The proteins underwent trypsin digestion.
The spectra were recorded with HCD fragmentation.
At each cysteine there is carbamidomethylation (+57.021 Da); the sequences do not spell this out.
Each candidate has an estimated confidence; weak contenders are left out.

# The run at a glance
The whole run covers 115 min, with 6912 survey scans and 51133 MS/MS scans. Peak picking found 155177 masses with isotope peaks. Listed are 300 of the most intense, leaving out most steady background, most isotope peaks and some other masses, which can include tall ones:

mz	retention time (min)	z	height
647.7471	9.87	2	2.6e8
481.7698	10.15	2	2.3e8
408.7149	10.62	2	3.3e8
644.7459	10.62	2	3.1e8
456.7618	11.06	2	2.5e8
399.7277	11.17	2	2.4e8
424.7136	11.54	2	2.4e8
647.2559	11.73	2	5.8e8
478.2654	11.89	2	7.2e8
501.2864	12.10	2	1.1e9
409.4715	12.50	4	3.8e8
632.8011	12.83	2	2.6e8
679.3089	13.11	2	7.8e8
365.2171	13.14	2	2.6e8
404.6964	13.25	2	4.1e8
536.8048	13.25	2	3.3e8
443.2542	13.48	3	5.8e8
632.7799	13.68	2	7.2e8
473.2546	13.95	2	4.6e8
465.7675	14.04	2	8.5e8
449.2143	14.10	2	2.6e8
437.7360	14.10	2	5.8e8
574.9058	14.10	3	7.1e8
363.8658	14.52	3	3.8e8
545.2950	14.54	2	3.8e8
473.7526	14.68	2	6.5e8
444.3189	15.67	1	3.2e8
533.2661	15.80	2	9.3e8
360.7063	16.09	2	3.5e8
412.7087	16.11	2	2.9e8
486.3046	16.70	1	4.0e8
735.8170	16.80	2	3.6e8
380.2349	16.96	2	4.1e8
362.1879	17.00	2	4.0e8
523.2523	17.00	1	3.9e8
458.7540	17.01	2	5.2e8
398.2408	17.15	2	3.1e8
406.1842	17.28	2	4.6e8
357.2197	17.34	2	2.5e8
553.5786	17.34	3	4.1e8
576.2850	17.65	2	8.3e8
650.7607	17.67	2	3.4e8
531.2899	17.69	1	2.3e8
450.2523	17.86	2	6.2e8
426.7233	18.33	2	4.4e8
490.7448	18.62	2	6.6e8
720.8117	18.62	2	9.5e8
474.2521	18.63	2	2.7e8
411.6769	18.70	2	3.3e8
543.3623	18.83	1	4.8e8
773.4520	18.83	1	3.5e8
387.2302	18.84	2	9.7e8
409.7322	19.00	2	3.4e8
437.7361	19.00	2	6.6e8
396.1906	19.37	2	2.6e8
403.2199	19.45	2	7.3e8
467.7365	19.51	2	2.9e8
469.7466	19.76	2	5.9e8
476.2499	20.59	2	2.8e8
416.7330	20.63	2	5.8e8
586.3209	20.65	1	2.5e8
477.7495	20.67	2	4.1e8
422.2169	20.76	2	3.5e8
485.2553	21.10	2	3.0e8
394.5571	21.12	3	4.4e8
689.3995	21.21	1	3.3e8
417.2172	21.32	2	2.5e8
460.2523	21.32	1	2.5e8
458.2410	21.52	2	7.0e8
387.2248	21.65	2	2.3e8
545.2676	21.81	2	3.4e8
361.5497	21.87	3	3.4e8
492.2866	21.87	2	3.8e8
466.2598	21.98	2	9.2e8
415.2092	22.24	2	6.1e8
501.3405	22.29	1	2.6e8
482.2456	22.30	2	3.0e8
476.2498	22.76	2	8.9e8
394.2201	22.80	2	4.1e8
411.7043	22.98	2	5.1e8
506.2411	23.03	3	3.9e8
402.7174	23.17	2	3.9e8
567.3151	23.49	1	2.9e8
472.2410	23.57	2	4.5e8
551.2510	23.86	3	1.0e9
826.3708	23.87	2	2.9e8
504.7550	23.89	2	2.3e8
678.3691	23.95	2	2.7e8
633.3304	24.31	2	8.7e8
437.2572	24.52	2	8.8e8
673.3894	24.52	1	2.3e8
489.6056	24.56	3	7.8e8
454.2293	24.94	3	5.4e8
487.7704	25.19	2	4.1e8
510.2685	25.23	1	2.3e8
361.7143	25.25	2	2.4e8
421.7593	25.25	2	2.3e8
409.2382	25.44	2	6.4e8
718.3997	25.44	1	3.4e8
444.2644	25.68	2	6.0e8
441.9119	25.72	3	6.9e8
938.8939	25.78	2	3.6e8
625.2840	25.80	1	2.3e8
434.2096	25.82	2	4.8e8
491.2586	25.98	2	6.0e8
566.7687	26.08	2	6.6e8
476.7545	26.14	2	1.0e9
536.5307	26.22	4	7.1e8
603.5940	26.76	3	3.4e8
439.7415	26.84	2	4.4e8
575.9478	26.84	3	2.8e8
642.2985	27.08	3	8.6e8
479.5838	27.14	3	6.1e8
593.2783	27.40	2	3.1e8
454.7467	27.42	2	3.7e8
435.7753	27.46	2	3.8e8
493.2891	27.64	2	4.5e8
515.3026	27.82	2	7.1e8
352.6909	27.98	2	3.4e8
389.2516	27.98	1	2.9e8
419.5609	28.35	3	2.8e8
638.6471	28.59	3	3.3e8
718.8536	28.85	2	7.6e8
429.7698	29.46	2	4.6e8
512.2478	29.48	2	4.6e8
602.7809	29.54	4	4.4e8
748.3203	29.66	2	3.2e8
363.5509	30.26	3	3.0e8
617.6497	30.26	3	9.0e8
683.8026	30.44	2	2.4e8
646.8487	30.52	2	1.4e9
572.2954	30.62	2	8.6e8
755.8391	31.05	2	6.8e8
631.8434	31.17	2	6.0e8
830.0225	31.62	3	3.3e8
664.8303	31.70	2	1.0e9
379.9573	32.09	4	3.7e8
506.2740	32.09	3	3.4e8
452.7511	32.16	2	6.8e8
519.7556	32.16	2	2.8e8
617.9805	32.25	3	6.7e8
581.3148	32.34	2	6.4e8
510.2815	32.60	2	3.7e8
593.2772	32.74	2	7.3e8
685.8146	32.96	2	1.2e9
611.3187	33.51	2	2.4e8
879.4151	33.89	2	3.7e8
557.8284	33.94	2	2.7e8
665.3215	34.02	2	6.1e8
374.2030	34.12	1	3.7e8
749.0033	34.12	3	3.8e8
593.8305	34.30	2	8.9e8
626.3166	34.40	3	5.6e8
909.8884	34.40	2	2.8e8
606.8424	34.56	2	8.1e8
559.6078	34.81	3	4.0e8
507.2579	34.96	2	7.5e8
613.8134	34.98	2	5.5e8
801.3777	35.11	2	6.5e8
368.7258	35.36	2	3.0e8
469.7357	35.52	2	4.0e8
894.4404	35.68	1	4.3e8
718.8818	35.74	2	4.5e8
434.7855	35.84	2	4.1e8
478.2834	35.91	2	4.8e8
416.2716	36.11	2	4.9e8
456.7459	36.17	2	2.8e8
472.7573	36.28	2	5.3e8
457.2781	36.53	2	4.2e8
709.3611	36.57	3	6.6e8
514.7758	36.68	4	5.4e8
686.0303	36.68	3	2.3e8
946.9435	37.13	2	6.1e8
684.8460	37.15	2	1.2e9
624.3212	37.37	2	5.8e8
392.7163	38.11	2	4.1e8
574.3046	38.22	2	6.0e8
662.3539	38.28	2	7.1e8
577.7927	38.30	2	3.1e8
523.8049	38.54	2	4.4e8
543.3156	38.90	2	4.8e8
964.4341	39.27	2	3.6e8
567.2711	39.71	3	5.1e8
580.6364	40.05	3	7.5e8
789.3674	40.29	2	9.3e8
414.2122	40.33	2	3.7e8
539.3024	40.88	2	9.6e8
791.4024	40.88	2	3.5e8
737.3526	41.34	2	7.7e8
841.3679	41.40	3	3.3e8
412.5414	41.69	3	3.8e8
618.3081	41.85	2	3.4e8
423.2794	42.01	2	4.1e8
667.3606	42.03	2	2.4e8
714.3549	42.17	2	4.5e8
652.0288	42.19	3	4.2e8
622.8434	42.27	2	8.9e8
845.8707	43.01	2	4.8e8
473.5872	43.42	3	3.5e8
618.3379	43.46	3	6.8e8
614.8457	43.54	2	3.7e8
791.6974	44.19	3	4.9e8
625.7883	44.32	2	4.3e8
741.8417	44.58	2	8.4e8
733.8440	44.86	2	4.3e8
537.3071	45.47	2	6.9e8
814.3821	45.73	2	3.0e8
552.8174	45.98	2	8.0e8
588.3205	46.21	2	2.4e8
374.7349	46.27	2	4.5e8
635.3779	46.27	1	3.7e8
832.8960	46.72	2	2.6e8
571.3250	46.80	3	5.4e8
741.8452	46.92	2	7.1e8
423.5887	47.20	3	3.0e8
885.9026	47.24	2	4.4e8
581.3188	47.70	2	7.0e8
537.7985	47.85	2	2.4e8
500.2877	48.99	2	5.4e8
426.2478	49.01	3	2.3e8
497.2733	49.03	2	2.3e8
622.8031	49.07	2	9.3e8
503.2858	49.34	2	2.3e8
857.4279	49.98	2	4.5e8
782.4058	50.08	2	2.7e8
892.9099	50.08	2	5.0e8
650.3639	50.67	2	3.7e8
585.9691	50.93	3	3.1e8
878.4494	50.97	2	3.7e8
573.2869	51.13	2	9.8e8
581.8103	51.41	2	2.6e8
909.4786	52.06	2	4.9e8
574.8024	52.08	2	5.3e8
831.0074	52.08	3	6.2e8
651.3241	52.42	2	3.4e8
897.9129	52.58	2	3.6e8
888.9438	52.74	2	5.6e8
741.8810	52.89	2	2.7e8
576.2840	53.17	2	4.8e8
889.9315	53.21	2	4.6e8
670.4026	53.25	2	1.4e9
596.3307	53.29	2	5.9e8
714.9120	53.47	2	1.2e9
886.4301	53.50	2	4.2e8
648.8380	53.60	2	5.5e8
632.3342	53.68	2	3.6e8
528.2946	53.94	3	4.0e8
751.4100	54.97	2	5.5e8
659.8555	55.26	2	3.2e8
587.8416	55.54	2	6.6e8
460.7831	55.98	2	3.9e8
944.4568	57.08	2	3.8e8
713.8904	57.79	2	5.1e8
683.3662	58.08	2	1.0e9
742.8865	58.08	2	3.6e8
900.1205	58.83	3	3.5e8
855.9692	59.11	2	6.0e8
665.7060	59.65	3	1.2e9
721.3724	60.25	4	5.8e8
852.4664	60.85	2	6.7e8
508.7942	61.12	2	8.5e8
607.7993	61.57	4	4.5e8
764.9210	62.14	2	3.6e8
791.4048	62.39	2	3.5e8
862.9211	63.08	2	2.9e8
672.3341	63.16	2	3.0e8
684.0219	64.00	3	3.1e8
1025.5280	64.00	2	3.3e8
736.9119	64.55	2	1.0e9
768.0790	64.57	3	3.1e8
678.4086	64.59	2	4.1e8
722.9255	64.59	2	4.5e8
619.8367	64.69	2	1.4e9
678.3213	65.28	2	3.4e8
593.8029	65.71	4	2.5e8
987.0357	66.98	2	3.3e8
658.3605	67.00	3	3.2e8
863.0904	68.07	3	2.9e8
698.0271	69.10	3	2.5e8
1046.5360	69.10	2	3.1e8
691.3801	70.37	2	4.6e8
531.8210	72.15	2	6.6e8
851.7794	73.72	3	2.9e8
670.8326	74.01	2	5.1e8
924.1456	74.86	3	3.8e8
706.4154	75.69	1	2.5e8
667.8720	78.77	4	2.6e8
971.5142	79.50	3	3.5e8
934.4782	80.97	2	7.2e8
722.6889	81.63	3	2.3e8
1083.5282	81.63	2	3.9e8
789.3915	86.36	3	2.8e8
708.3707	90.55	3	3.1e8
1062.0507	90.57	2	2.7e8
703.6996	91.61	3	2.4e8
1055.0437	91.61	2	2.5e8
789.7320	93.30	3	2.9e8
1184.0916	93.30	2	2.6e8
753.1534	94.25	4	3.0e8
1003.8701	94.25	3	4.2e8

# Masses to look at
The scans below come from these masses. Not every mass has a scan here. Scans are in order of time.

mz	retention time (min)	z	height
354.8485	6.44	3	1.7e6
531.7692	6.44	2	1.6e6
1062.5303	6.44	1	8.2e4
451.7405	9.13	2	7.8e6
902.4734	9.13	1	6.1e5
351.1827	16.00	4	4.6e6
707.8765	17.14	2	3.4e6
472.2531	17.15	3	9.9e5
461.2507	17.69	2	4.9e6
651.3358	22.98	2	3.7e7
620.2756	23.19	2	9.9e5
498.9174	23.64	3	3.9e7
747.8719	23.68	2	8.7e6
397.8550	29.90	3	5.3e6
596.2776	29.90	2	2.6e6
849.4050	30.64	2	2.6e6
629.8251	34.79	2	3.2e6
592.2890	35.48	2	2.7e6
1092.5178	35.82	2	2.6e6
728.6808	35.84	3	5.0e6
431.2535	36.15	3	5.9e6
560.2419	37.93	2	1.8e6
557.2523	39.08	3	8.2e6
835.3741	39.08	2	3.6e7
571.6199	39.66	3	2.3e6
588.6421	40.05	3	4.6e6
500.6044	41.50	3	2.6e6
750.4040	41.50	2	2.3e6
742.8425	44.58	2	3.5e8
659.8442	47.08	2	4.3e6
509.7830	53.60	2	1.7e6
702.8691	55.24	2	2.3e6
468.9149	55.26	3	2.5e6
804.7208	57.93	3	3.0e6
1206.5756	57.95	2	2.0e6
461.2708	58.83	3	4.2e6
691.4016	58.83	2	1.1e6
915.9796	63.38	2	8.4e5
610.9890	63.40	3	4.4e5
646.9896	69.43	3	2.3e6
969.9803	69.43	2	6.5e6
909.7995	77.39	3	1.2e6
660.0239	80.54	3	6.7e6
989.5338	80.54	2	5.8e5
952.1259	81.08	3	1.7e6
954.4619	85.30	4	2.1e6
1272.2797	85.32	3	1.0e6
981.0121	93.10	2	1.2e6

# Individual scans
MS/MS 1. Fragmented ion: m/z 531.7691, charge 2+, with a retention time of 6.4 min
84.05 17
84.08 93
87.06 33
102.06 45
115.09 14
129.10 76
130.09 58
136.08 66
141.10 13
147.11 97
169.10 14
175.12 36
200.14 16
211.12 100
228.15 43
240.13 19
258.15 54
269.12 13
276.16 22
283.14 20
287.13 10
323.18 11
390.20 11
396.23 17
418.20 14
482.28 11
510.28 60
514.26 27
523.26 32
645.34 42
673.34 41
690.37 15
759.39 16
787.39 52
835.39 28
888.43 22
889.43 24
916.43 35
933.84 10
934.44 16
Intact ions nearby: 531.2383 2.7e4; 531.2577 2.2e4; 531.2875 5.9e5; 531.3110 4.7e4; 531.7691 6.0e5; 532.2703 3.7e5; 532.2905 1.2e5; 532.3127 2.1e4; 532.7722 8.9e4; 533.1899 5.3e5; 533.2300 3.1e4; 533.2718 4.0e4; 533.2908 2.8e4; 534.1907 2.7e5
Assignments:
b2-17 211.12
y1 147.11
imm(K-17) 84.08
y1-18 129.10
imm(Y) 136.08
b5 510.28
y1-17 130.09
y2-18 258.15
b7 787.39
imm(E) 102.06
b2 228.15
b6 673.34
b8 916.43
imm(N) 87.06
prec-17^2+ 523.26
y7 835.39
a8 M+1 889.43
a8 888.43
y2 276.16
internal-PAN 283.14
b4 396.23
imm(E-18) 84.05
a7 759.39
internal-PA 169.10
y7^2+ 418.20
internal-PA-28 141.10
y3 390.20
a5 482.28
Peptide: ARPANYNEK, 99%

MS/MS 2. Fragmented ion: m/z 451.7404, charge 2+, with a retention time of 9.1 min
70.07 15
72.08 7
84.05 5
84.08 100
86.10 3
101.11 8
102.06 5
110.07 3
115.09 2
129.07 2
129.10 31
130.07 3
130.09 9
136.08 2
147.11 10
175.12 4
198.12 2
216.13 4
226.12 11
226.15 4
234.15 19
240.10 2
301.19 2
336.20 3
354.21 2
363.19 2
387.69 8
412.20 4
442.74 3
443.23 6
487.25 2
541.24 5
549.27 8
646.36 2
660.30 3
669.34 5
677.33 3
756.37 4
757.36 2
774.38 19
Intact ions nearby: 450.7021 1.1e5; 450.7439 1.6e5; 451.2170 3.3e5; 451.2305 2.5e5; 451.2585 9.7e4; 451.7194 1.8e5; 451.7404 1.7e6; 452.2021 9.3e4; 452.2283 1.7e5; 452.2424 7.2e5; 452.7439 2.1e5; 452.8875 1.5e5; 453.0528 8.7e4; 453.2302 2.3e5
Assignments:
imm(K-17) 84.08
y1-18 129.10
y6 774.38
y2 234.15
imm(P) 70.07
internal-PQ 226.12
y1 147.11
y1-17 130.09
y4 549.27
y6^2+ 387.69
a1 101.11
prec-17^2+ 443.23
internal-PQWE 541.24
imm(E) 102.06
b5 669.34
imm(E-18) 84.05
internal-PQW 412.20
b6 756.37
y2-18 216.13
b2 226.15
b3-18 336.20
prec-18^2+ 442.74
y5 677.33
y5-17 660.30
internal-PQ-28 198.12
y3 363.19
b3 354.21
Peptide: KPQWESK, 99%

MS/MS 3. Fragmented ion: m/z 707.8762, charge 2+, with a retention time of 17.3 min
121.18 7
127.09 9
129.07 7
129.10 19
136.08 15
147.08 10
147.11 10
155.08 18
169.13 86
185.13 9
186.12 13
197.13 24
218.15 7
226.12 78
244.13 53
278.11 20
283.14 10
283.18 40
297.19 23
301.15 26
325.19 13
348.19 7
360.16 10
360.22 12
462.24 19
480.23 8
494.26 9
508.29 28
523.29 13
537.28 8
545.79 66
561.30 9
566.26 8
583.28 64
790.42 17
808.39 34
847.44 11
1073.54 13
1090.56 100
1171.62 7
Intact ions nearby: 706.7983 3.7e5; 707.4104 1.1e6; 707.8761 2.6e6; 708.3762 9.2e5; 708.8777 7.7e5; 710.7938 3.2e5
Assignments:
y12 1090.56
internal-PV-28 169.13
b3 226.12
y12^2+ 545.79
y6 583.28
y2 244.13
internal-PGK 283.18
y9 808.39
y3 301.15
internal-PV 197.13
a4 297.19
internal-PG 155.08
internal-GK 186.12
y12-17 1073.54
b4 325.19
y3-18 283.14
y1 147.08
internal-PG-28 127.09
y6-17 566.26
y12-17^2+ 537.28
b2 129.07
b14 1171.62
Peptide: GAPVPGKPGAPGQGPQ, 99%

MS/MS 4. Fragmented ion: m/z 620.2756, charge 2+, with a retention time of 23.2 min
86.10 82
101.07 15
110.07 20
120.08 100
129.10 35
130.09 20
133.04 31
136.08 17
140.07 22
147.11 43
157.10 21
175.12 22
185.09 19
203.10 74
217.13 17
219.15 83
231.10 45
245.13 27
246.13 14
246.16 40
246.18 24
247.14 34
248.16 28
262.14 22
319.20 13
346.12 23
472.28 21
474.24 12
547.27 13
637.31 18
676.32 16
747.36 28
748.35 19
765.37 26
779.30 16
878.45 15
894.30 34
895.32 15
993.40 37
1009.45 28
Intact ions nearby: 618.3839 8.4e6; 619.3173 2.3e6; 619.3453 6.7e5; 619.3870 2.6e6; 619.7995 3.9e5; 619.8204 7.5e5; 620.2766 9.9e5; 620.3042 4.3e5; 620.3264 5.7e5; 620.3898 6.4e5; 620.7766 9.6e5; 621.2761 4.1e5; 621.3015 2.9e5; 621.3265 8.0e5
Assignments:
imm(F) 120.08
a2 203.10
b2 231.10
y1 147.11
y1-18 129.10
y9 1009.45
y7 747.36
y2 246.18
b3 346.12
y1-17 130.09
y6 676.32
y5 547.27
Peptide: TEDFAEEGDVK, 99%

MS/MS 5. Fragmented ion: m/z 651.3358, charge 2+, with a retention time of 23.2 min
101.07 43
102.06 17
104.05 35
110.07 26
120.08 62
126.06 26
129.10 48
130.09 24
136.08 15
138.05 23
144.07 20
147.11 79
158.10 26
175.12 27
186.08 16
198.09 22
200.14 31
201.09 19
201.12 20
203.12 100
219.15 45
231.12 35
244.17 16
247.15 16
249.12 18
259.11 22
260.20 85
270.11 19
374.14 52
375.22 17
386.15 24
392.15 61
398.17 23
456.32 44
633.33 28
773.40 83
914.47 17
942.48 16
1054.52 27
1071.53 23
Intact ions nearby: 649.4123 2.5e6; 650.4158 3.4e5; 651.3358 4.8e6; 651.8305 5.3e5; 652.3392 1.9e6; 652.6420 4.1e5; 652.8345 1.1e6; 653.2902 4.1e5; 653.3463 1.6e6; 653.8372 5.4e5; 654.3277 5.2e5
Assignments:
y6 773.40
y1 147.11
y1-18 129.10
imm(Q) 101.07
y1-17 130.09
b4-18 398.17
b2 201.09
imm(E) 102.06
Peptide: AEQSIPCQLQK, 90%

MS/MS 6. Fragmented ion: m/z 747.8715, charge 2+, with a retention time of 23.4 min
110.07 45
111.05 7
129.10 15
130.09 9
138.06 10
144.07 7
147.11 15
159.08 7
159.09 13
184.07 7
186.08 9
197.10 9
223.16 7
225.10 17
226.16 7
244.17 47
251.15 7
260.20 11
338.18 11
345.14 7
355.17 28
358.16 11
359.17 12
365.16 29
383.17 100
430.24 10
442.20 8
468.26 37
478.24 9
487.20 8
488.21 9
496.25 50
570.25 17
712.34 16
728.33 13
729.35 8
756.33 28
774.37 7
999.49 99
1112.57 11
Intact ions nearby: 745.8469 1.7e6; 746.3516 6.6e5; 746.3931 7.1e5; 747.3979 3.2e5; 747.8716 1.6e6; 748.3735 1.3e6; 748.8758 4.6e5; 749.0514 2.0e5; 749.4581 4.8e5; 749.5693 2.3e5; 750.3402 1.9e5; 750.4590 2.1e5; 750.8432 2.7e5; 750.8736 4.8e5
Assignments:
b4 383.17
y8 999.49
b5 496.25
y2 244.17
imm(H) 110.07
a5 468.26
b4-18 365.16
a4 355.17
internal-PQSEQW 756.33
internal-PQSEQ 570.25
internal-SH 225.10
y1 147.11
y1-18 129.10
imm(W) 159.09
y9 1112.57
internal-SHI 338.18
y3 430.24
b5-18 478.24
y1-17 130.09
internal-SH-28 197.10
internal-PQSE 442.20
internal-HI 251.15
b2 159.08
internal-QSE 345.14
y2-18 226.16
internal-HI-28 223.16
y6 774.37
Peptide: SASHIPQSEQWPK, 99%

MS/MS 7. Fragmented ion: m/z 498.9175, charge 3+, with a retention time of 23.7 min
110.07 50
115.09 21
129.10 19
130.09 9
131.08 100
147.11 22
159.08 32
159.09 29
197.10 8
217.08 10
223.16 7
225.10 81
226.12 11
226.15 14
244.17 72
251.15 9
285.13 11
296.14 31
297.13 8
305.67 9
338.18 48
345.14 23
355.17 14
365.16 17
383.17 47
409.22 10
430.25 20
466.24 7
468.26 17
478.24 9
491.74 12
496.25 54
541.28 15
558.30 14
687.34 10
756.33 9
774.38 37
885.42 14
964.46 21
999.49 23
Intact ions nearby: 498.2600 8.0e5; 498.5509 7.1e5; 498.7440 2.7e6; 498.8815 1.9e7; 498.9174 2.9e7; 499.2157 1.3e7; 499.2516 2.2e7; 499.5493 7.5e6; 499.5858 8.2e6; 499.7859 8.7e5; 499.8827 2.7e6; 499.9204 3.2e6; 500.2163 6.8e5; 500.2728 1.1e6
The same neutral mass as scan 6, in a different charge state and at about the same time. Recurring here: scan 6's b2, b4, b5, y1, y2, y3, y6 and y8.
Assignments:
a2 131.08
internal-SH 225.10
y2 244.17
b5 496.25
imm(H) 110.07
internal-SHI 338.18
b4 383.17
y6 774.38
b2 159.08
internal-ASH 296.14
imm(W) 159.09
y8 999.49
internal-QSE 345.14
y1 147.11
y3 430.25
y1-18 129.10
b4-18 365.16
a5 468.26
y4-17 541.28
y4 558.30
a4 355.17
y2-18 226.15
y7-17 885.42
y8-17^2+ 491.74
internal-PQ 226.12
internal-SE 217.08
y5 687.34
internal-ASHI 409.22
b5-18 478.24
y1-17 130.09
internal-HI 251.15
internal-PQSEQW 756.33
internal-SH-28 197.10
internal-HI-28 223.16
Peptide: SASHIPQSEQWPK, 99%

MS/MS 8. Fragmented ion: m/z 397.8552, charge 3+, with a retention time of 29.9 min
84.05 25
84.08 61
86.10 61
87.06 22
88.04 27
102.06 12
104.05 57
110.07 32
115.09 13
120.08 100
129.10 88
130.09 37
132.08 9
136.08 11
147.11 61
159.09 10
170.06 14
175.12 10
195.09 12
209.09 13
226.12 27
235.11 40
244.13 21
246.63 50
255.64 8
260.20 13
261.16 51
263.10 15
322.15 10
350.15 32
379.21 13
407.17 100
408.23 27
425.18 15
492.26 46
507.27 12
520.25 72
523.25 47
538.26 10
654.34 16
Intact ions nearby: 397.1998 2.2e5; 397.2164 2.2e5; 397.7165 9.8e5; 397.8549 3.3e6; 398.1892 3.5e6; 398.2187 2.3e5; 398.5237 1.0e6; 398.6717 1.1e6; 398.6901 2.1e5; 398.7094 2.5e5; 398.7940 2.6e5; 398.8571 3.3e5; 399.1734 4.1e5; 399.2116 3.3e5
Assignments:
imm(F) 120.08
b4-18 407.17
y1-18 129.10
b5-18 520.25
imm(K-17) 84.08
imm(L/I) 86.10
y1 147.11
imm(M) 104.05
y2 261.16
y4 523.25
internal-DF-28 235.11
y1-17 130.09
imm(H) 110.07
b3-18 350.15
y3 408.23
imm(D) 88.04
imm(E-18) 84.05
imm(N) 87.06
y2-17 244.13
internal-DF 263.10
b4 425.18
internal-HG 195.09
a1 102.06
b5 538.26
Peptide: ETHGLMDFNK, 99%

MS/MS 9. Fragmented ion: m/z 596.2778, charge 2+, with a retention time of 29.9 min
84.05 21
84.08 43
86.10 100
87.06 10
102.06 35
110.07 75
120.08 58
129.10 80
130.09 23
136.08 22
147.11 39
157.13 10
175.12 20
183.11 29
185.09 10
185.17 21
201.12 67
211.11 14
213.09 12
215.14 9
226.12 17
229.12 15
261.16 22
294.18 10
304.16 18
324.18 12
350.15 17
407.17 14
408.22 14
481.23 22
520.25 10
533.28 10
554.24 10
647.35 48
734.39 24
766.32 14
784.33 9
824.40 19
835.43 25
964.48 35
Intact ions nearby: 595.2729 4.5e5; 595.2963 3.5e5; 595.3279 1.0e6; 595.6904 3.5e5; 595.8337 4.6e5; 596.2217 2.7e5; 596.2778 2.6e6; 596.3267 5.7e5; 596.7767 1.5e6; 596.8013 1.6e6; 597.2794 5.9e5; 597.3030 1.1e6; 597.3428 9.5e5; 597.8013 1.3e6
Same neutral mass as scan 8, at another charge and at about the same time. Shared peaks include scan 8's y1, y2 and y3.
Assignments:
imm(L/I) 86.10
y1-18 129.10
imm(H) 110.07
imm(F) 120.08
imm(K-17) 84.08
y1 147.11
a1 102.06
y1-17 130.09
y2 261.16
y8^2+ 481.23
imm(E-18) 84.05
y7 824.40
b3-18 350.15
b7-18 766.32
b4-18 407.17
y3 408.22
b2-18 213.09
b5-18 520.25
imm(N) 87.06
b7 784.33
Peptide: ETHGLMDFNK, 99%
Probable second peptide in the scan: EVETSPFVER (2+), giving y1 175.12, b2 229.12, y2 304.16, y5 647.35, y6 734.39, y7 835.43, y8 964.48

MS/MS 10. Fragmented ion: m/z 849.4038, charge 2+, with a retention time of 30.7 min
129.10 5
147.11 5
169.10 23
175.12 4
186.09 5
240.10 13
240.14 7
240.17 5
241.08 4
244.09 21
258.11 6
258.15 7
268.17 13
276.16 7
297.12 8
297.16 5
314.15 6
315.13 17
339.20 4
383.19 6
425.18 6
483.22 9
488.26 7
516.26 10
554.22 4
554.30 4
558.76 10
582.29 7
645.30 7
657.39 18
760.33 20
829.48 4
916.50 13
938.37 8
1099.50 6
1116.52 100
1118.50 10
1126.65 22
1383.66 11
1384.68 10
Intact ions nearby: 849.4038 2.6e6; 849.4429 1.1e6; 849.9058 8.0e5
Assignments:
y11 1116.52
internal-AP 169.10
b2 244.09
b3 315.13
internal-PAV 268.17
y11^2+ 558.76
b5 483.22
b3-18 297.12
b6 582.29
internal-APA 240.14
y11-17 1099.50
internal-QAP 297.16
y1 175.12
a6 554.30
internal-APAV 339.20
Peptide: DQAPAVPAGNSGSAWNR, 90%

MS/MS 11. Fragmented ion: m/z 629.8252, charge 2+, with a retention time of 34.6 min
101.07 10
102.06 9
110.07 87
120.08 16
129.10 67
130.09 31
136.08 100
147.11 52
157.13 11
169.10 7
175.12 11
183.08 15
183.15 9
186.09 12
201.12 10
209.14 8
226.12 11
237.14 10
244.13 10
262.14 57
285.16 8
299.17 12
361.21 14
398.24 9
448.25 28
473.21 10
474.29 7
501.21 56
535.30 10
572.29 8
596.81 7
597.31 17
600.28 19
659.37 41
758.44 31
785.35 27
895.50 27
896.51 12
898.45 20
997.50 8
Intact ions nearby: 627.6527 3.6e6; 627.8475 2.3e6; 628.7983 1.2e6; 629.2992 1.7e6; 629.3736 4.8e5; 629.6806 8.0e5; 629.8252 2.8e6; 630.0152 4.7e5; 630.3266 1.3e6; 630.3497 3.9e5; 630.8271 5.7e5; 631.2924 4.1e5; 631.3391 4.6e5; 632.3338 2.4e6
Assignments:
imm(Y) 136.08
imm(H) 110.07
y1-18 129.10
y2 262.14
b4 501.21
y1 147.11
y6 659.37
y1-17 130.09
y7 758.44
y8^2+ 448.25
b7 785.35
y8 895.50
b8 898.45
b5 600.28
b2-18 183.08
y3 361.21
internal-GQ 186.09
internal-GQL 299.17
a4 473.21
y2-18 244.13
imm(Q) 101.07
internal-HV 237.14
a1 102.06
internal-VGQL 398.24
internal-VGQ 285.16
internal-HV-28 209.14
b9 997.50
y4 474.29
Peptide: (ac)-SAYHVGQLVDK, 99%

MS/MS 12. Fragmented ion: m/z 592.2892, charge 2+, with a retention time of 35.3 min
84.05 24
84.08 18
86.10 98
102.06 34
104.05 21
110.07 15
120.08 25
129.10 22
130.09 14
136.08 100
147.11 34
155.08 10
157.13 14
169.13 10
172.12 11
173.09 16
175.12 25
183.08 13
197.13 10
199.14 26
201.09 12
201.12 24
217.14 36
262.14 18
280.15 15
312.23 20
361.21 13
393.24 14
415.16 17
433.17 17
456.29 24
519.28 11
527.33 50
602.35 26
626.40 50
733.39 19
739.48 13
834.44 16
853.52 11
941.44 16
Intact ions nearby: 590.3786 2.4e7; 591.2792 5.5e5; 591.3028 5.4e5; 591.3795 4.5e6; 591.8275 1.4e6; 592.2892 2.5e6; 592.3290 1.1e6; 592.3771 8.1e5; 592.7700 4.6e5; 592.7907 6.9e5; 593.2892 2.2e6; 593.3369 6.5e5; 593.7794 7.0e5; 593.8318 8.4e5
Assignments:
imm(Y) 136.08
imm(L/I) 86.10
a1 102.06
y1 147.11
y5 602.35
imm(E-18) 84.05
y1-18 129.10
imm(M) 104.05
y6 733.39
imm(K-17) 84.08
y2 262.14
b4-18 433.17
y7 834.44
y1-17 130.09
y3 361.21
Peptide: EGYTMLQVDK, 99%
Probable second peptide in the scan: EAENLVAPALR (2+), giving y1 175.12, b2 201.09, y4 456.29, y5 527.33, y6 626.40, y7 739.48, y8 853.52

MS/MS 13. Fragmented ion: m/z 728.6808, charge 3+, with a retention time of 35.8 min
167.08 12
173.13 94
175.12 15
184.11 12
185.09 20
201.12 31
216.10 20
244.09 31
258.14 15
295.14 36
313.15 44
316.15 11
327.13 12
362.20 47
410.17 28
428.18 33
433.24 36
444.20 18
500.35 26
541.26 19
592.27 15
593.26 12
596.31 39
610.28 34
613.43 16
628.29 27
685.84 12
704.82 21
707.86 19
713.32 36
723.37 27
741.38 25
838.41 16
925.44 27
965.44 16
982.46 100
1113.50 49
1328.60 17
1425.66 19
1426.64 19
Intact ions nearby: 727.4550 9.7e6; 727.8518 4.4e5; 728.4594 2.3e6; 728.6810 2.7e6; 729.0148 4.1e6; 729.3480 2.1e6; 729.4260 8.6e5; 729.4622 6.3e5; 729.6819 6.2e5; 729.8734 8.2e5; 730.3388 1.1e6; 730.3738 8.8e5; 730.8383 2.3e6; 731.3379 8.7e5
Assignments:
y9 982.46
a2 173.13
y10 1113.50
y3 362.20
internal-PSQ 313.15
y5 596.31
y4 433.24
y13^2+ 713.32
internal-PSQ-18 295.14
b2 201.12
internal-DQ 244.09
b6-18 628.29
y8 925.44
b7-18 741.38
y13-17^2+ 704.82
internal-PS 185.09
internal-SQ 216.10
y13 1425.66
y12 1328.60
y9-17 965.44
y7 838.41
y2-17 258.14
internal-PS-18 167.08
b3 316.15
Peptide: SIDQTTIPSQMGSNQYASQK, 99%

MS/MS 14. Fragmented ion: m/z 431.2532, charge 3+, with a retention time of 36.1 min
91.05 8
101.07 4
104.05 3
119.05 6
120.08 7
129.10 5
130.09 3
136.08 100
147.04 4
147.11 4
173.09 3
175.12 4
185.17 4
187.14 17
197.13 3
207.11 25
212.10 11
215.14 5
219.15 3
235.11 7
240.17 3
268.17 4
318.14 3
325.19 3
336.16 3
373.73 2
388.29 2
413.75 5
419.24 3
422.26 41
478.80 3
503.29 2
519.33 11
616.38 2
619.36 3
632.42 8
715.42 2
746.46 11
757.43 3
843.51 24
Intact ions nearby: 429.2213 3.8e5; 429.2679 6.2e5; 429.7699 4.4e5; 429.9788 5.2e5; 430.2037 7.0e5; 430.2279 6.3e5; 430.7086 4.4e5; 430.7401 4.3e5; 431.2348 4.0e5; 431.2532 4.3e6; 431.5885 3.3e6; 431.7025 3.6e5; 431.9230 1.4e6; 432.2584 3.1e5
Assignments:
imm(Y) 136.08
y7^2+ 422.26
y7 843.51
y1-18 129.10
y7-17^2+ 413.75
imm(Q) 101.07
y1 147.11
y8^2+ 478.80
internal-TA 173.09
b3-18 318.14
y1-17 130.09
b3 336.16
Peptide: YTALGNIRQKK, 35%; other, 65%

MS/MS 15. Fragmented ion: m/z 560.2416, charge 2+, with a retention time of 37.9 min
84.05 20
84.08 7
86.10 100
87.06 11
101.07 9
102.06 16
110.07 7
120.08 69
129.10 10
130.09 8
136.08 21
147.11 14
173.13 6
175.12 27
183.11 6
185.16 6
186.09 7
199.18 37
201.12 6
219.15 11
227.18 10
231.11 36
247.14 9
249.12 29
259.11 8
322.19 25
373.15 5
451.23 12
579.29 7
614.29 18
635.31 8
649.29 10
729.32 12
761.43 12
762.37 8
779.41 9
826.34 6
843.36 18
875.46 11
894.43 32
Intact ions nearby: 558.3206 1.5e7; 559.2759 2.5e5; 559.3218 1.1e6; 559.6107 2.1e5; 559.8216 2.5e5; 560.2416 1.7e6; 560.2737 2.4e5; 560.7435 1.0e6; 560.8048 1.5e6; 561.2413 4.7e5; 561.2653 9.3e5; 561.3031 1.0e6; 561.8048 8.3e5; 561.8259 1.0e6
Assignments:
imm(F) 120.08
a2 249.12
y1 175.12
y2 322.19
imm(Y) 136.08
imm(E-18) 84.05
y6 843.36
y4 614.29
a1 102.06
y3 451.23
y5 729.32
imm(N) 87.06
b2-18 259.11
y6-17 826.34
b3-18 373.15
Peptide: EFNDYEFR, 99%

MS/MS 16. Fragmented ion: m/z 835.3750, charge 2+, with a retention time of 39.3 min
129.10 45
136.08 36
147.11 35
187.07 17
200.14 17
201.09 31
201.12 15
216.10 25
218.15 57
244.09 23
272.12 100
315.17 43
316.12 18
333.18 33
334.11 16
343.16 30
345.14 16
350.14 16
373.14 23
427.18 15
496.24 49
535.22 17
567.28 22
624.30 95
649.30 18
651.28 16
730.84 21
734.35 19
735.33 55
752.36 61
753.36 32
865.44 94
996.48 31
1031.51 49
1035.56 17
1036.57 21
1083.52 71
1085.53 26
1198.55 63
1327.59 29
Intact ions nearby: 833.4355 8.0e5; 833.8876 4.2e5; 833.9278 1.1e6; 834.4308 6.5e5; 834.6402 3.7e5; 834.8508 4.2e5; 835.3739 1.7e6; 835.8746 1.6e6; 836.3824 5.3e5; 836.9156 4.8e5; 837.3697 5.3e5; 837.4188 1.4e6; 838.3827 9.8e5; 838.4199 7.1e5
Assignments:
b3 272.12
y6 624.30
y8 865.44
y10 1083.52
y11 1198.55
y7 752.36
y2 218.15
y7-17 735.33
y4 496.24
a2 129.10
y3-18 315.17
imm(Y) 136.08
y1 147.11
y3 333.18
y9 996.48
internal-AE 201.09
b4 343.16
y12 1327.59
internal-GDA 244.09
internal-GDAE 373.14
y5 567.28
y7-18 734.35
y2-18 200.14
internal-DA 187.07
internal-DSM 334.11
y2-17 201.12
Peptide: VGDAEDSMIQGAYDAK, 99%

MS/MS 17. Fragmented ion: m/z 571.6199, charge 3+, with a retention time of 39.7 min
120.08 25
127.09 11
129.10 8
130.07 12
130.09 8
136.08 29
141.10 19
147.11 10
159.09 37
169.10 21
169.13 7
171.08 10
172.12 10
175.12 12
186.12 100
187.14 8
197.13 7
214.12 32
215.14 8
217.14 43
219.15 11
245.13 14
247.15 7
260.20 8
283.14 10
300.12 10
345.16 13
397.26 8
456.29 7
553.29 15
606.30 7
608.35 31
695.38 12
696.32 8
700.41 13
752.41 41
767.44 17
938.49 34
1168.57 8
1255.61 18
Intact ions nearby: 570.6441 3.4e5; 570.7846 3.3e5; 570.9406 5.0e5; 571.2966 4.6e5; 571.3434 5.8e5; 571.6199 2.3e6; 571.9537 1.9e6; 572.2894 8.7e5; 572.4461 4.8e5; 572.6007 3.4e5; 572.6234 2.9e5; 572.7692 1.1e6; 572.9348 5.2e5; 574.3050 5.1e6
Assignments:
a2 186.12
internal-MI-28 217.14
y7 752.41
imm(W) 159.09
y8 938.49
b2 214.12
y5 608.35
y11 1255.61
internal-MI 245.13
b3 345.16
y6 695.38
y1 147.11
y1-17 130.09
y1-18 129.10
y2 260.20
y3 397.26
y10 1168.57
Peptide: NVMISTEWGSPNHIK, 99%

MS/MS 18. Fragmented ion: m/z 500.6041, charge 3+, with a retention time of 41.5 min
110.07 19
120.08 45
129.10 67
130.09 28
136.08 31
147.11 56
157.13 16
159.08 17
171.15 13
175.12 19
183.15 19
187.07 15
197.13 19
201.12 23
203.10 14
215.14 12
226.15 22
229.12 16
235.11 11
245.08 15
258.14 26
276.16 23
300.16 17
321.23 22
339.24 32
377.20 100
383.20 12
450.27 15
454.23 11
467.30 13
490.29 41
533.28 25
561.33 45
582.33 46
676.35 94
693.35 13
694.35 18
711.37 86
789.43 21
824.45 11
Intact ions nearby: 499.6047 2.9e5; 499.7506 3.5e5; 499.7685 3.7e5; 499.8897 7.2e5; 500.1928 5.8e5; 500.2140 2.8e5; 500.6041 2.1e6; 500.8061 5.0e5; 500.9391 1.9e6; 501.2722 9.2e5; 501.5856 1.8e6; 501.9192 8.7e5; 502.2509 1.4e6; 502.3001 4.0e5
Assignments:
y3 377.20
y6 676.35
b6 711.37
y1-18 129.10
y1 147.11
b5 582.33
y5 561.33
y4 490.29
b3 339.24
y1-17 130.09
y2-18 258.14
internal-LD-28 201.12
y2 276.16
b2 226.15
b3-18 321.23
y7 789.43
internal-IT-18 197.13
b6-17 694.35
internal-DA-28 159.08
internal-LDA 300.16
internal-LD 229.12
internal-DA 187.07
b4-17 450.27
internal-DE 245.08
b6-18 693.35
b4 467.30
internal-IT 215.14
b7 824.45
internal-PIQD 454.23
Peptide: KPIQDELDAITEK, 99%

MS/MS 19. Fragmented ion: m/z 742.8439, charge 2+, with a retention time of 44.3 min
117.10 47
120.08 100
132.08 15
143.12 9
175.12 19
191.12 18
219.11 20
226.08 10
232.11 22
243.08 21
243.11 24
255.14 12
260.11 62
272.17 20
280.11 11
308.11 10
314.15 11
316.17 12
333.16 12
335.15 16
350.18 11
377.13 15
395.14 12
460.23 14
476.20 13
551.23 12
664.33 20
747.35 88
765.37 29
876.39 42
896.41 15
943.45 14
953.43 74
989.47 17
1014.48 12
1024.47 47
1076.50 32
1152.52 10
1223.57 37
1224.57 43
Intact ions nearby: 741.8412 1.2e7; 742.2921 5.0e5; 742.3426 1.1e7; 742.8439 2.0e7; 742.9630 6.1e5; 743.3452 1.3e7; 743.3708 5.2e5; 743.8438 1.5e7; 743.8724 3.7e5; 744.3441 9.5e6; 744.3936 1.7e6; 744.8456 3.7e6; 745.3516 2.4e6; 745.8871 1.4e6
Assignments:
imm(F) 120.08
y9 953.43
y10 1024.47
y7 765.37
internal-NQ 243.11
b2 219.11
y6 664.33
y2 272.17
y1 175.12
a2 191.12
y8 896.41
y4 460.23
b3 333.16
y2-17 255.14
internal-ANQ 314.15
y11 1152.52
Peptide: FANQAGMTGFGMPR, 99%
Probable second peptide in the scan: VCFSIEPVSECR (2+), giving b2 260.11, y2 335.15, y4 551.23, y6 747.35, y7 876.39, y8 989.47, y9 1076.50, y10 1223.57

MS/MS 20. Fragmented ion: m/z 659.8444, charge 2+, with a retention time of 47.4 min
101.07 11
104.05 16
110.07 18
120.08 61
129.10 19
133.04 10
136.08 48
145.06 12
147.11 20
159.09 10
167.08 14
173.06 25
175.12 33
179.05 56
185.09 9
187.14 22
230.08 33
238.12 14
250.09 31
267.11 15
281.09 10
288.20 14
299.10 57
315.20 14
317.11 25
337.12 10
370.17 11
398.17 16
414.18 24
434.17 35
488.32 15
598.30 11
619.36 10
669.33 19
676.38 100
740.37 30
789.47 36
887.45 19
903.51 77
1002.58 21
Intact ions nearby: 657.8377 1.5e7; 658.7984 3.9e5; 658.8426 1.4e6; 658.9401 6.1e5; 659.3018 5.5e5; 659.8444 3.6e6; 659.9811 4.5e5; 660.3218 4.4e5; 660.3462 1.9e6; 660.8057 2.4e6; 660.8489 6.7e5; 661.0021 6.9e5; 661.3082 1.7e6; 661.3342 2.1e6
Assignments:
y6 676.38
y8 903.51
b4-18 299.10
y7 789.47
b3 230.08
y1 175.12
b4 317.11
b2 173.06
y9 1002.58
imm(M) 104.05
b5-18 398.17
y4 488.32
y2 288.20
a2 145.06
y5 619.36
Peptide: DGGSVNLGMTVIR, 99%

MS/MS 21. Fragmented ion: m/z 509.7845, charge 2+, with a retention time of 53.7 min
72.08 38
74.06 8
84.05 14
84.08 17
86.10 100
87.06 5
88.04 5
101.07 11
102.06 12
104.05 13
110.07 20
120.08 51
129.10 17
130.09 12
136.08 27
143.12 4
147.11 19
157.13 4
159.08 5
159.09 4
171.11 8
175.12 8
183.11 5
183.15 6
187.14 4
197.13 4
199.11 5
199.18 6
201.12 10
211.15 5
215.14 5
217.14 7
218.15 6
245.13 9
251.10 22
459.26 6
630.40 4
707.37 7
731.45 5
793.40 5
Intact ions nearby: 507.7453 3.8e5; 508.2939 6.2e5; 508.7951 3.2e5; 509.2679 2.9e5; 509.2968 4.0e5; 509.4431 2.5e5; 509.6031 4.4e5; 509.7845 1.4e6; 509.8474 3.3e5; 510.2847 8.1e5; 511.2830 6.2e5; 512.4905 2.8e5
Assignments:
imm(L/I) 86.10
imm(F) 120.08
imm(V) 72.08
y1 147.11
imm(K-17) 84.08
y1-18 129.10
imm(E-18) 84.05
y1-17 130.09
imm(E) 102.06
imm(Q) 101.07
a2 171.11
a1 74.06
y6 707.37
internal-PL-28 183.15
b4 459.26
internal-PL 211.15
b2 199.11
Peptide: TPLFEQGVK, 50%; other, 50%

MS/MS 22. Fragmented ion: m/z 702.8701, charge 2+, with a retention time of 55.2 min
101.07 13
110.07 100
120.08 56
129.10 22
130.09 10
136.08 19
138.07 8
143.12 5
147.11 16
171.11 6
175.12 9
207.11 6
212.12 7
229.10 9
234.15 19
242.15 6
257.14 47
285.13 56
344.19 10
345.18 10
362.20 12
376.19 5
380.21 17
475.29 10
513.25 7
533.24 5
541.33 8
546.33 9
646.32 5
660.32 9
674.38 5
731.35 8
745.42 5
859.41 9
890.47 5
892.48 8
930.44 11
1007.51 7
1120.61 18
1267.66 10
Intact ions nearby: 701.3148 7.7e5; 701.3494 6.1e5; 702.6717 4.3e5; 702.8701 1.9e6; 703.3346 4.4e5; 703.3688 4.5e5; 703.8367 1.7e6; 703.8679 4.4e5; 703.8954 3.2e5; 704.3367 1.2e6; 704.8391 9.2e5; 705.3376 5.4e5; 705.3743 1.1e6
Assignments:
imm(H) 110.07
imm(F) 120.08
b2 285.13
a2 257.14
y1-18 129.10
y2 234.15
y10 1120.61
b3-18 380.21
y1 147.11
imm(Q) 101.07
y3 362.20
b8 930.44
y11 1267.66
y4 475.29
y1-17 130.09
y3-17 345.18
y3-18 344.19
b7 859.41
b5 660.32
y5 546.33
y8 892.48
b6 731.35
b4 513.25
y9 1007.51
internal-LQ 242.15
internal-FLD 376.19
y7 745.42
y6 674.38
Peptide: HFLDFAQALQSK, 99%

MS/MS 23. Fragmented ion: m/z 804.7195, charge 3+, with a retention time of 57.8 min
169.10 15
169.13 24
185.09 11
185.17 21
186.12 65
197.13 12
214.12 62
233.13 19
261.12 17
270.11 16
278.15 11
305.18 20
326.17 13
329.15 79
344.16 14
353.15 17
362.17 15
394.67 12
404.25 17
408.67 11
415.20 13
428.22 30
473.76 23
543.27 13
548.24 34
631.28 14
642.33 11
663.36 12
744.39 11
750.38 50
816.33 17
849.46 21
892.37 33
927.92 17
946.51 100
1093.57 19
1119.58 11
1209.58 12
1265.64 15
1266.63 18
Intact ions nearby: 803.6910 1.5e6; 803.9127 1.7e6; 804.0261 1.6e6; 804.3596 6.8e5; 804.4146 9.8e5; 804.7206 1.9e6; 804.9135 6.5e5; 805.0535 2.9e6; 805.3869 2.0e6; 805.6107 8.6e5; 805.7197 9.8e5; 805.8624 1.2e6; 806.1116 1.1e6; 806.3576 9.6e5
Assignments:
y9 946.51
b3 329.15
a2 186.12
b2 214.12
y7 750.38
internal-PYTAD 548.24
internal-VP-28 169.13
y9^2+ 473.76
y8 849.46
y3 305.18
y10 1093.57
internal-PY-28 233.13
y4 404.25
internal-PY 261.12
y12 1265.64
internal-PYT 362.17
internal-PYT-18 344.16
y6 663.36
internal-VP 197.13
internal-PVSMQV 642.33
Peptide: NVDVPYTADTAGDFPVSMQVSAK, 90%

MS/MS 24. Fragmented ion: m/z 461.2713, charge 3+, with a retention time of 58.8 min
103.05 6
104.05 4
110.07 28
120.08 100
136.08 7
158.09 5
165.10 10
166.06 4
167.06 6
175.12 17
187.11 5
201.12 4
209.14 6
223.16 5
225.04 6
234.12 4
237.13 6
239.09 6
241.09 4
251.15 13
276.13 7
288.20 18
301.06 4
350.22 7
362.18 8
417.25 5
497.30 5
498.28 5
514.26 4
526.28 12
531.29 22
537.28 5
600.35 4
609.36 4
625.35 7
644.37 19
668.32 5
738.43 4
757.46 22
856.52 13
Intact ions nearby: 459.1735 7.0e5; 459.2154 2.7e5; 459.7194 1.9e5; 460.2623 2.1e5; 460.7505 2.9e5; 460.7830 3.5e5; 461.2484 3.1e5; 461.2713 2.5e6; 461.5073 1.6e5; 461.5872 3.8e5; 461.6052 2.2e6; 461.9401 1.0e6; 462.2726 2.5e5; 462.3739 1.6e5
Assignments:
imm(F) 120.08
imm(H) 110.07
y4 531.29
y6 757.46
y5 644.37
y2 288.20
y1 175.12
y7 856.52
internal-LH 251.15
b4 526.28
b2 276.13
b5 625.35
internal-LHV 350.22
internal-HV 237.13
internal-HV-28 209.14
a4 498.28
y8^2+ 497.30
internal-LH-28 223.16
y3 417.25
y1-17 158.09
b6 738.43
y4-17 514.26
y10-17^2+ 609.36
Peptide: FQLHVLLNELR, 99%

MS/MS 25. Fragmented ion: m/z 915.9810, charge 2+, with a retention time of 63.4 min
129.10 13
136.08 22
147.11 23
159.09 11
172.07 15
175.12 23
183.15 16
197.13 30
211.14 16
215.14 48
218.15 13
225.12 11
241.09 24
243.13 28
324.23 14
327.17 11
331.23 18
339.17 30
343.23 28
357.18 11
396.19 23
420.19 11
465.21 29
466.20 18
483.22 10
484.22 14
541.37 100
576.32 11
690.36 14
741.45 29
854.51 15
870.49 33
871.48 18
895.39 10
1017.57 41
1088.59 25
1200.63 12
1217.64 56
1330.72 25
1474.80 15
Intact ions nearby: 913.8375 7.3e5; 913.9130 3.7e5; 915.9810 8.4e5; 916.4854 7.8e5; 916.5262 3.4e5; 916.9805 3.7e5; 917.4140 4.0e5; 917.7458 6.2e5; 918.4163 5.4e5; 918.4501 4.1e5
Assignments:
y5 541.37
y11 1217.64
a2 215.14
y9 1017.57
y8 870.49
b3-18 339.17
y7 741.45
b2 243.13
y12 1330.72
y10 1088.59
y1 147.11
b4-18 396.19
y3 331.23
internal-PL 211.14
internal-PL-28 183.15
internal-NG 172.07
y14 1474.80
internal-PLL 324.23
y1-18 129.10
y2 218.15
y11-17 1200.63
b3 357.18
b2-18 225.12
b5-18 483.22
Peptide: EINGSLEAFEAEPLLAK, 99%

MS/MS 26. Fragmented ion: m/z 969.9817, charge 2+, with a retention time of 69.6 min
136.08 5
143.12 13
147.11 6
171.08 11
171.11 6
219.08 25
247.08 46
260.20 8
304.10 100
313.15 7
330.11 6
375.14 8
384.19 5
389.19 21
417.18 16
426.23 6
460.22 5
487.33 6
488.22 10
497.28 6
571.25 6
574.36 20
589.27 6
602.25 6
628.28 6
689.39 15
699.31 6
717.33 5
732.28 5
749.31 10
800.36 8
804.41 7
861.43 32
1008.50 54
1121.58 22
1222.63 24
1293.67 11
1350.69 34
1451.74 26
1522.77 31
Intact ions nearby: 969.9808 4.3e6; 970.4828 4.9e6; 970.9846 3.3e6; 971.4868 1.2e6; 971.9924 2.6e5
Assignments:
b3 304.10
y9 1008.50
b2 247.08
y13 1350.69
y8 861.43
y15 1522.77
y14 1451.74
a2 219.08
y11 1222.63
y10 1121.58
a4 389.19
y5 574.36
b4 417.18
y6 689.39
internal-GI-28 143.12
y12 1293.67
b5 488.22
b9-18 800.36
y2 260.20
y7 804.41
internal-GI 171.11
b8-18 699.31
b6 589.27
y1 147.11
b6-18 571.25
y4 487.33
b7-18 628.28
a5 460.22
b8 717.33
Peptide: DMGIATGATIFGDDSNLIK, 99%

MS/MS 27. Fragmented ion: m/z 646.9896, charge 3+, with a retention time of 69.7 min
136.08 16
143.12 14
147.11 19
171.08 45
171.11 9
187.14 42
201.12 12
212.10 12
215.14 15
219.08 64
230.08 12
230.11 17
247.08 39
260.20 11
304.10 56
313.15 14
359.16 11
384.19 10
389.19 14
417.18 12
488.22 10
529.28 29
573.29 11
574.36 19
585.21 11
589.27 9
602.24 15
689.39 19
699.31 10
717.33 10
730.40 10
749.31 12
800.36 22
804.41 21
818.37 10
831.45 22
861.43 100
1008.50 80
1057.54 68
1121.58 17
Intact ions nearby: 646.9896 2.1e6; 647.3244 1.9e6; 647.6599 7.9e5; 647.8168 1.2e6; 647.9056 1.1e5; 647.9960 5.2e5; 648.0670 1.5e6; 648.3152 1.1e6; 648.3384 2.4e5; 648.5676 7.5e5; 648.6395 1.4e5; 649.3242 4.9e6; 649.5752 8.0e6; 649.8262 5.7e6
The same neutral mass as scan 26, at another charge and at about the same time. Recurring here: scan 26's y1, y2, y5, y6, y7, y8, y9 and y10.
Assignments:
y8 861.43
y9 1008.50
a2 219.08
b3 304.10
y3^2+ 187.14
b2 247.08
b9-18 800.36
y7 804.41
y1 147.11
y5 574.36
y6 689.39
internal-ATG 230.11
y10 1121.58
internal-TI 215.14
a4 389.19
internal-GI-28 143.12
internal-ATG-18 212.10
b4 417.18
y2 260.20
b9 818.37
b8 717.33
b5 488.22
internal-GI 171.11
b6 589.27
Peptide: DMGIATGATIFGDDSNLIK, 99%

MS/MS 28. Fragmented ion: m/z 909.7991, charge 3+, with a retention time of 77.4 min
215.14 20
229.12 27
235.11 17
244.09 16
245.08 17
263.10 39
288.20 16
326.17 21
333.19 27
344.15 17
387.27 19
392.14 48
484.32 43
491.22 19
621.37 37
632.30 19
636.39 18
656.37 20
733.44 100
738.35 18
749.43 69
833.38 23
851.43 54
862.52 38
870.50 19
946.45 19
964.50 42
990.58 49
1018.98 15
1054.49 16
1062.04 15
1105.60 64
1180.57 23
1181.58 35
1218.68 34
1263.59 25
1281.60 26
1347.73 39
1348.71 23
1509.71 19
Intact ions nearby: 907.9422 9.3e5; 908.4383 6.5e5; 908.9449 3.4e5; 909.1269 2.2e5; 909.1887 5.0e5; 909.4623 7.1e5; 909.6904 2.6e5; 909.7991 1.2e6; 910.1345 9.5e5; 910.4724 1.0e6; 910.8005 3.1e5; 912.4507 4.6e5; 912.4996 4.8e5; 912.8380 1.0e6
Assignments:
y6 749.43
y9 1105.60
b8 851.43
y8 990.58
b9 964.50
y11 1347.73
y7 862.52
y5 621.37
y10 1218.68
internal-ID 229.12
b12 1281.60
b12-18 1263.59
y3 387.27
b14 1509.71
b12-18^2+ 632.30
b7 738.35
internal-SF 235.11
internal-DE 245.08
internal-IDD 344.15
internal-DQ 244.09
y2 288.20
Peptide: IVSHDEGLIDDSVEIDQIQSFVLR, 99%

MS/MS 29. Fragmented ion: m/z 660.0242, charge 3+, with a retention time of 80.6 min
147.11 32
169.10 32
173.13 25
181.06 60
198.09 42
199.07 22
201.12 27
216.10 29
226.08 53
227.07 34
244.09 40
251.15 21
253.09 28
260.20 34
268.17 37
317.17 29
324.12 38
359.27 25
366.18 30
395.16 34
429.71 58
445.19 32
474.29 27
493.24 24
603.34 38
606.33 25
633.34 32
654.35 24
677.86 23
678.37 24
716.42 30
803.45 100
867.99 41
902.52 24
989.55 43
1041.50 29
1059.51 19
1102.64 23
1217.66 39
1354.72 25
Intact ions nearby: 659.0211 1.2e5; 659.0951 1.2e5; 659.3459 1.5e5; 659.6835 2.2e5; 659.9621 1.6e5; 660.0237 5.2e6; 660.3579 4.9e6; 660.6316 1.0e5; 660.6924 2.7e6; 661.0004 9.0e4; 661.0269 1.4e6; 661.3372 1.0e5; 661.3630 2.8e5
Assignments:
y7 803.45
b8-18^2+ 429.71
b2-18 226.08
y9 989.55
y16^2+ 867.99
b2 244.09
y11 1217.66
b3-17 324.12
y5 603.34
internal-PAV 268.17
y2 260.20
b4-17 395.16
b2-17 227.07
internal-PAVLHD 633.34
internal-PA 169.10
y1 147.11
internal-SLED 445.19
y6 716.42
internal-LHD 366.18
a2 216.10
internal-HD 253.09
internal-LS 201.12
y4 474.29
internal-LS-28 173.13
b6-18 606.33
y12 1354.72
y3 359.27
y8 902.52
b5-18 493.24
prec-17^3+ 654.35
y12^2+ M+1 678.37
y12^2+ 677.86
y10 1102.64
internal-LH 251.15
b10-17 1059.51
Peptide: QDPAVLHDLSVSLEDVLK, 99%

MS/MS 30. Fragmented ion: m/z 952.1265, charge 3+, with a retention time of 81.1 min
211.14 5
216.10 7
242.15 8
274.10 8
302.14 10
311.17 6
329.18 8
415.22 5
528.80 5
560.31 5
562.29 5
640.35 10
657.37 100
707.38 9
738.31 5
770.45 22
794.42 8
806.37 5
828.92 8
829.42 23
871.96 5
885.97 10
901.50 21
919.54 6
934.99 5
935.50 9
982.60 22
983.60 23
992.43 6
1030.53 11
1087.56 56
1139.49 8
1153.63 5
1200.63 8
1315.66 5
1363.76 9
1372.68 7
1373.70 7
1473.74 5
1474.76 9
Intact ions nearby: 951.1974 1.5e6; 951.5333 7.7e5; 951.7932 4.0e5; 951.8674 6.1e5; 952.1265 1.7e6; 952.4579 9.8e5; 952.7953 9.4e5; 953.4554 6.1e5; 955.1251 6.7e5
Assignments:
y6 657.37
y10 1087.56
y7 770.45
y8 901.50
y9 1030.53
y6-17 640.35
b3 302.14
y14 M+1 1474.76
y6^2+ 329.18
y11 1200.63
internal-LQ 242.15
b10 1139.49
internal-TGD 274.10
y13 1372.68
b9 992.43
y12 1315.66
y14 1473.74
y5 560.31
b4 415.22
b5 562.29
b7 806.37
internal-LP 211.14
Peptide: TAELFDEEGFLQTGDIGEMLPNGTIR picked at isotope +1, 95%

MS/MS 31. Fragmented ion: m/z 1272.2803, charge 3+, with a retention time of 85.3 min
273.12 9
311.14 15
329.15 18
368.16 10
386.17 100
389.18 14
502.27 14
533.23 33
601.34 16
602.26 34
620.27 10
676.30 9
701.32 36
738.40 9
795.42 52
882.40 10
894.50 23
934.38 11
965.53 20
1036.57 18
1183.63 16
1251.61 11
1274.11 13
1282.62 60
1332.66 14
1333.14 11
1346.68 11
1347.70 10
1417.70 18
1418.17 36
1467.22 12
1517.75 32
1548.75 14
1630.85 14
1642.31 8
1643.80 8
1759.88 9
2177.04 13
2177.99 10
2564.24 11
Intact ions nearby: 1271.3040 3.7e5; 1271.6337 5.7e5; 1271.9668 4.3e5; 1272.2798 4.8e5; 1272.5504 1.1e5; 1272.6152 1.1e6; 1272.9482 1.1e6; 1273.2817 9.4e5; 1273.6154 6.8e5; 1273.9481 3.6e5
Assignments:
b4 386.17
y23^2+ 1282.62
y7 795.42
b7-18 701.32
b6-18 602.26
b5 533.23
y14 1517.75
y8 894.50
y9 965.53
y10 1036.57
b3 329.15
y26^2+ 1417.70
y11 1183.63
y5 601.34
b3-18 311.14
y28^2+ 1548.75
internal-PYQ 389.18
y15 1630.85
y4 502.27
y23-17^2+ 1274.11
y27^2+ 1467.22
y23 2564.24
y12 1346.68
b12 1251.61
b8 882.40
b6 620.27
b4-18 368.16
internal-SQG 273.12
internal-PYQGTE 676.30
y16 1759.88
y6 738.40
Peptide: (ac)-ASQGFSVYVGNVPYQGTEEEIGNYFAAVGHVNNVR, 99%

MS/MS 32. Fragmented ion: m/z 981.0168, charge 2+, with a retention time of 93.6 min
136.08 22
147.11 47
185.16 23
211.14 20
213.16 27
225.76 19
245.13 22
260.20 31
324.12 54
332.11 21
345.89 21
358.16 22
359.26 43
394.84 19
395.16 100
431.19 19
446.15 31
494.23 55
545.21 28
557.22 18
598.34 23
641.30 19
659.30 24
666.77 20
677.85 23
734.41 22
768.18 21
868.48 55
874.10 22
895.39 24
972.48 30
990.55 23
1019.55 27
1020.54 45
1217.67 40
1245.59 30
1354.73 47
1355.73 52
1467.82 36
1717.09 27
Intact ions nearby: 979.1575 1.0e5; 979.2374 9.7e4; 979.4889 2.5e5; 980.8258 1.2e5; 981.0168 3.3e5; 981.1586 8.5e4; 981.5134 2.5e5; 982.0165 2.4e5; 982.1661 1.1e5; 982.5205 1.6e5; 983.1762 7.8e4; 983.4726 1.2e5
Compared with scan 29, this peptide measures about 17.03 Da lighter. Recurring here: scan 29's y1, y2, y3, y11 and y12.
Assignments:
b4 395.16
b5 494.23
b3 324.12
y12 M+1 1355.73
y1 147.11
y12 1354.73
y3 359.26
y11 1217.67
y13 1467.82
y2 260.20
b9 972.48
internal-VL 213.16
internal-VL-28 185.16
y13^2+ 734.41
internal-LED 358.16
Peptide: (pyro)-QDPAVLHDLSVSLEDVLK, 99%

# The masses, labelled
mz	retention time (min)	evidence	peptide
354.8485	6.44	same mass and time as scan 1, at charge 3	ARPANYNEK
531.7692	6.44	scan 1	ARPANYNEK
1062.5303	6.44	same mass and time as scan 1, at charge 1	ARPANYNEK
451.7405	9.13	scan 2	KPQWESK
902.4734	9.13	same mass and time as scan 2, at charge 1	KPQWESK
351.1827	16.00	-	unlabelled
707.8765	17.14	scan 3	GAPVPGKPGAPGQGPQ
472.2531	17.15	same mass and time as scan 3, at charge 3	GAPVPGKPGAPGQGPQ
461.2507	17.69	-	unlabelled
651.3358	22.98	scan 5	AEQSIPCQLQK
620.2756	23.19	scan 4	TEDFAEEGDVK
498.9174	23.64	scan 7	SASHIPQSEQWPK
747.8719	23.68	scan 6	SASHIPQSEQWPK
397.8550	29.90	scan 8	ETHGLMDFNK
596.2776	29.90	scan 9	ETHGLMDFNK
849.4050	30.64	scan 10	DQAPAVPAGNSGSAWNR
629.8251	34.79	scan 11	(ac)-SAYHVGQLVDK
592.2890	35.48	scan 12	EGYTMLQVDK
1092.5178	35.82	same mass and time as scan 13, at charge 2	SIDQTTIPSQMGSNQYASQK
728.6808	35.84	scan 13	SIDQTTIPSQMGSNQYASQK
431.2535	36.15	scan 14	YTALGNIRQKK (only a guess)
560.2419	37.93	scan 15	EFNDYEFR
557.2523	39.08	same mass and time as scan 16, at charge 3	VGDAEDSMIQGAYDAK
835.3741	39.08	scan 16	VGDAEDSMIQGAYDAK
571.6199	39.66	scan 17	NVMISTEWGSPNHIK
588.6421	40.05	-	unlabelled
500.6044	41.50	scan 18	KPIQDELDAITEK
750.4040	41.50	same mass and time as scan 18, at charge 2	KPIQDELDAITEK
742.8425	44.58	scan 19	FANQAGMTGFGMPR
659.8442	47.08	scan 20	DGGSVNLGMTVIR
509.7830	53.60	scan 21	TPLFEQGVK (uncertain)
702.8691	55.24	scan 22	HFLDFAQALQSK
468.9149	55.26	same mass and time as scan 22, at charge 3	HFLDFAQALQSK
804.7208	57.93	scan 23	NVDVPYTADTAGDFPVSMQVSAK
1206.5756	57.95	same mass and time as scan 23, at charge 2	NVDVPYTADTAGDFPVSMQVSAK
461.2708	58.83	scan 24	FQLHVLLNELR
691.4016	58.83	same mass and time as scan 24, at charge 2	FQLHVLLNELR
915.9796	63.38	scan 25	EINGSLEAFEAEPLLAK
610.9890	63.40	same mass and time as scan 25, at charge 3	EINGSLEAFEAEPLLAK
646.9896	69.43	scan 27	DMGIATGATIFGDDSNLIK
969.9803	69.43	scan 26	DMGIATGATIFGDDSNLIK
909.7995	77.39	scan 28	IVSHDEGLIDDSVEIDQIQSFVLR
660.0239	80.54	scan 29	QDPAVLHDLSVSLEDVLK
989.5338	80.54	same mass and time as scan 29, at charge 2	QDPAVLHDLSVSLEDVLK
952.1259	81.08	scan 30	TAELFDEEGFLQTGDIGEMLPNGTIR picked at isotope +1
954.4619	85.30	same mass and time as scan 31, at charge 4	(ac)-ASQGFSVYVGNVPYQGTEEEIGNYFAAVGHVNNVR
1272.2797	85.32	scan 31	(ac)-ASQGFSVYVGNVPYQGTEEEIGNYFAAVGHVNNVR
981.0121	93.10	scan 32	(pyro)-QDPAVLHDLSVSLEDVLK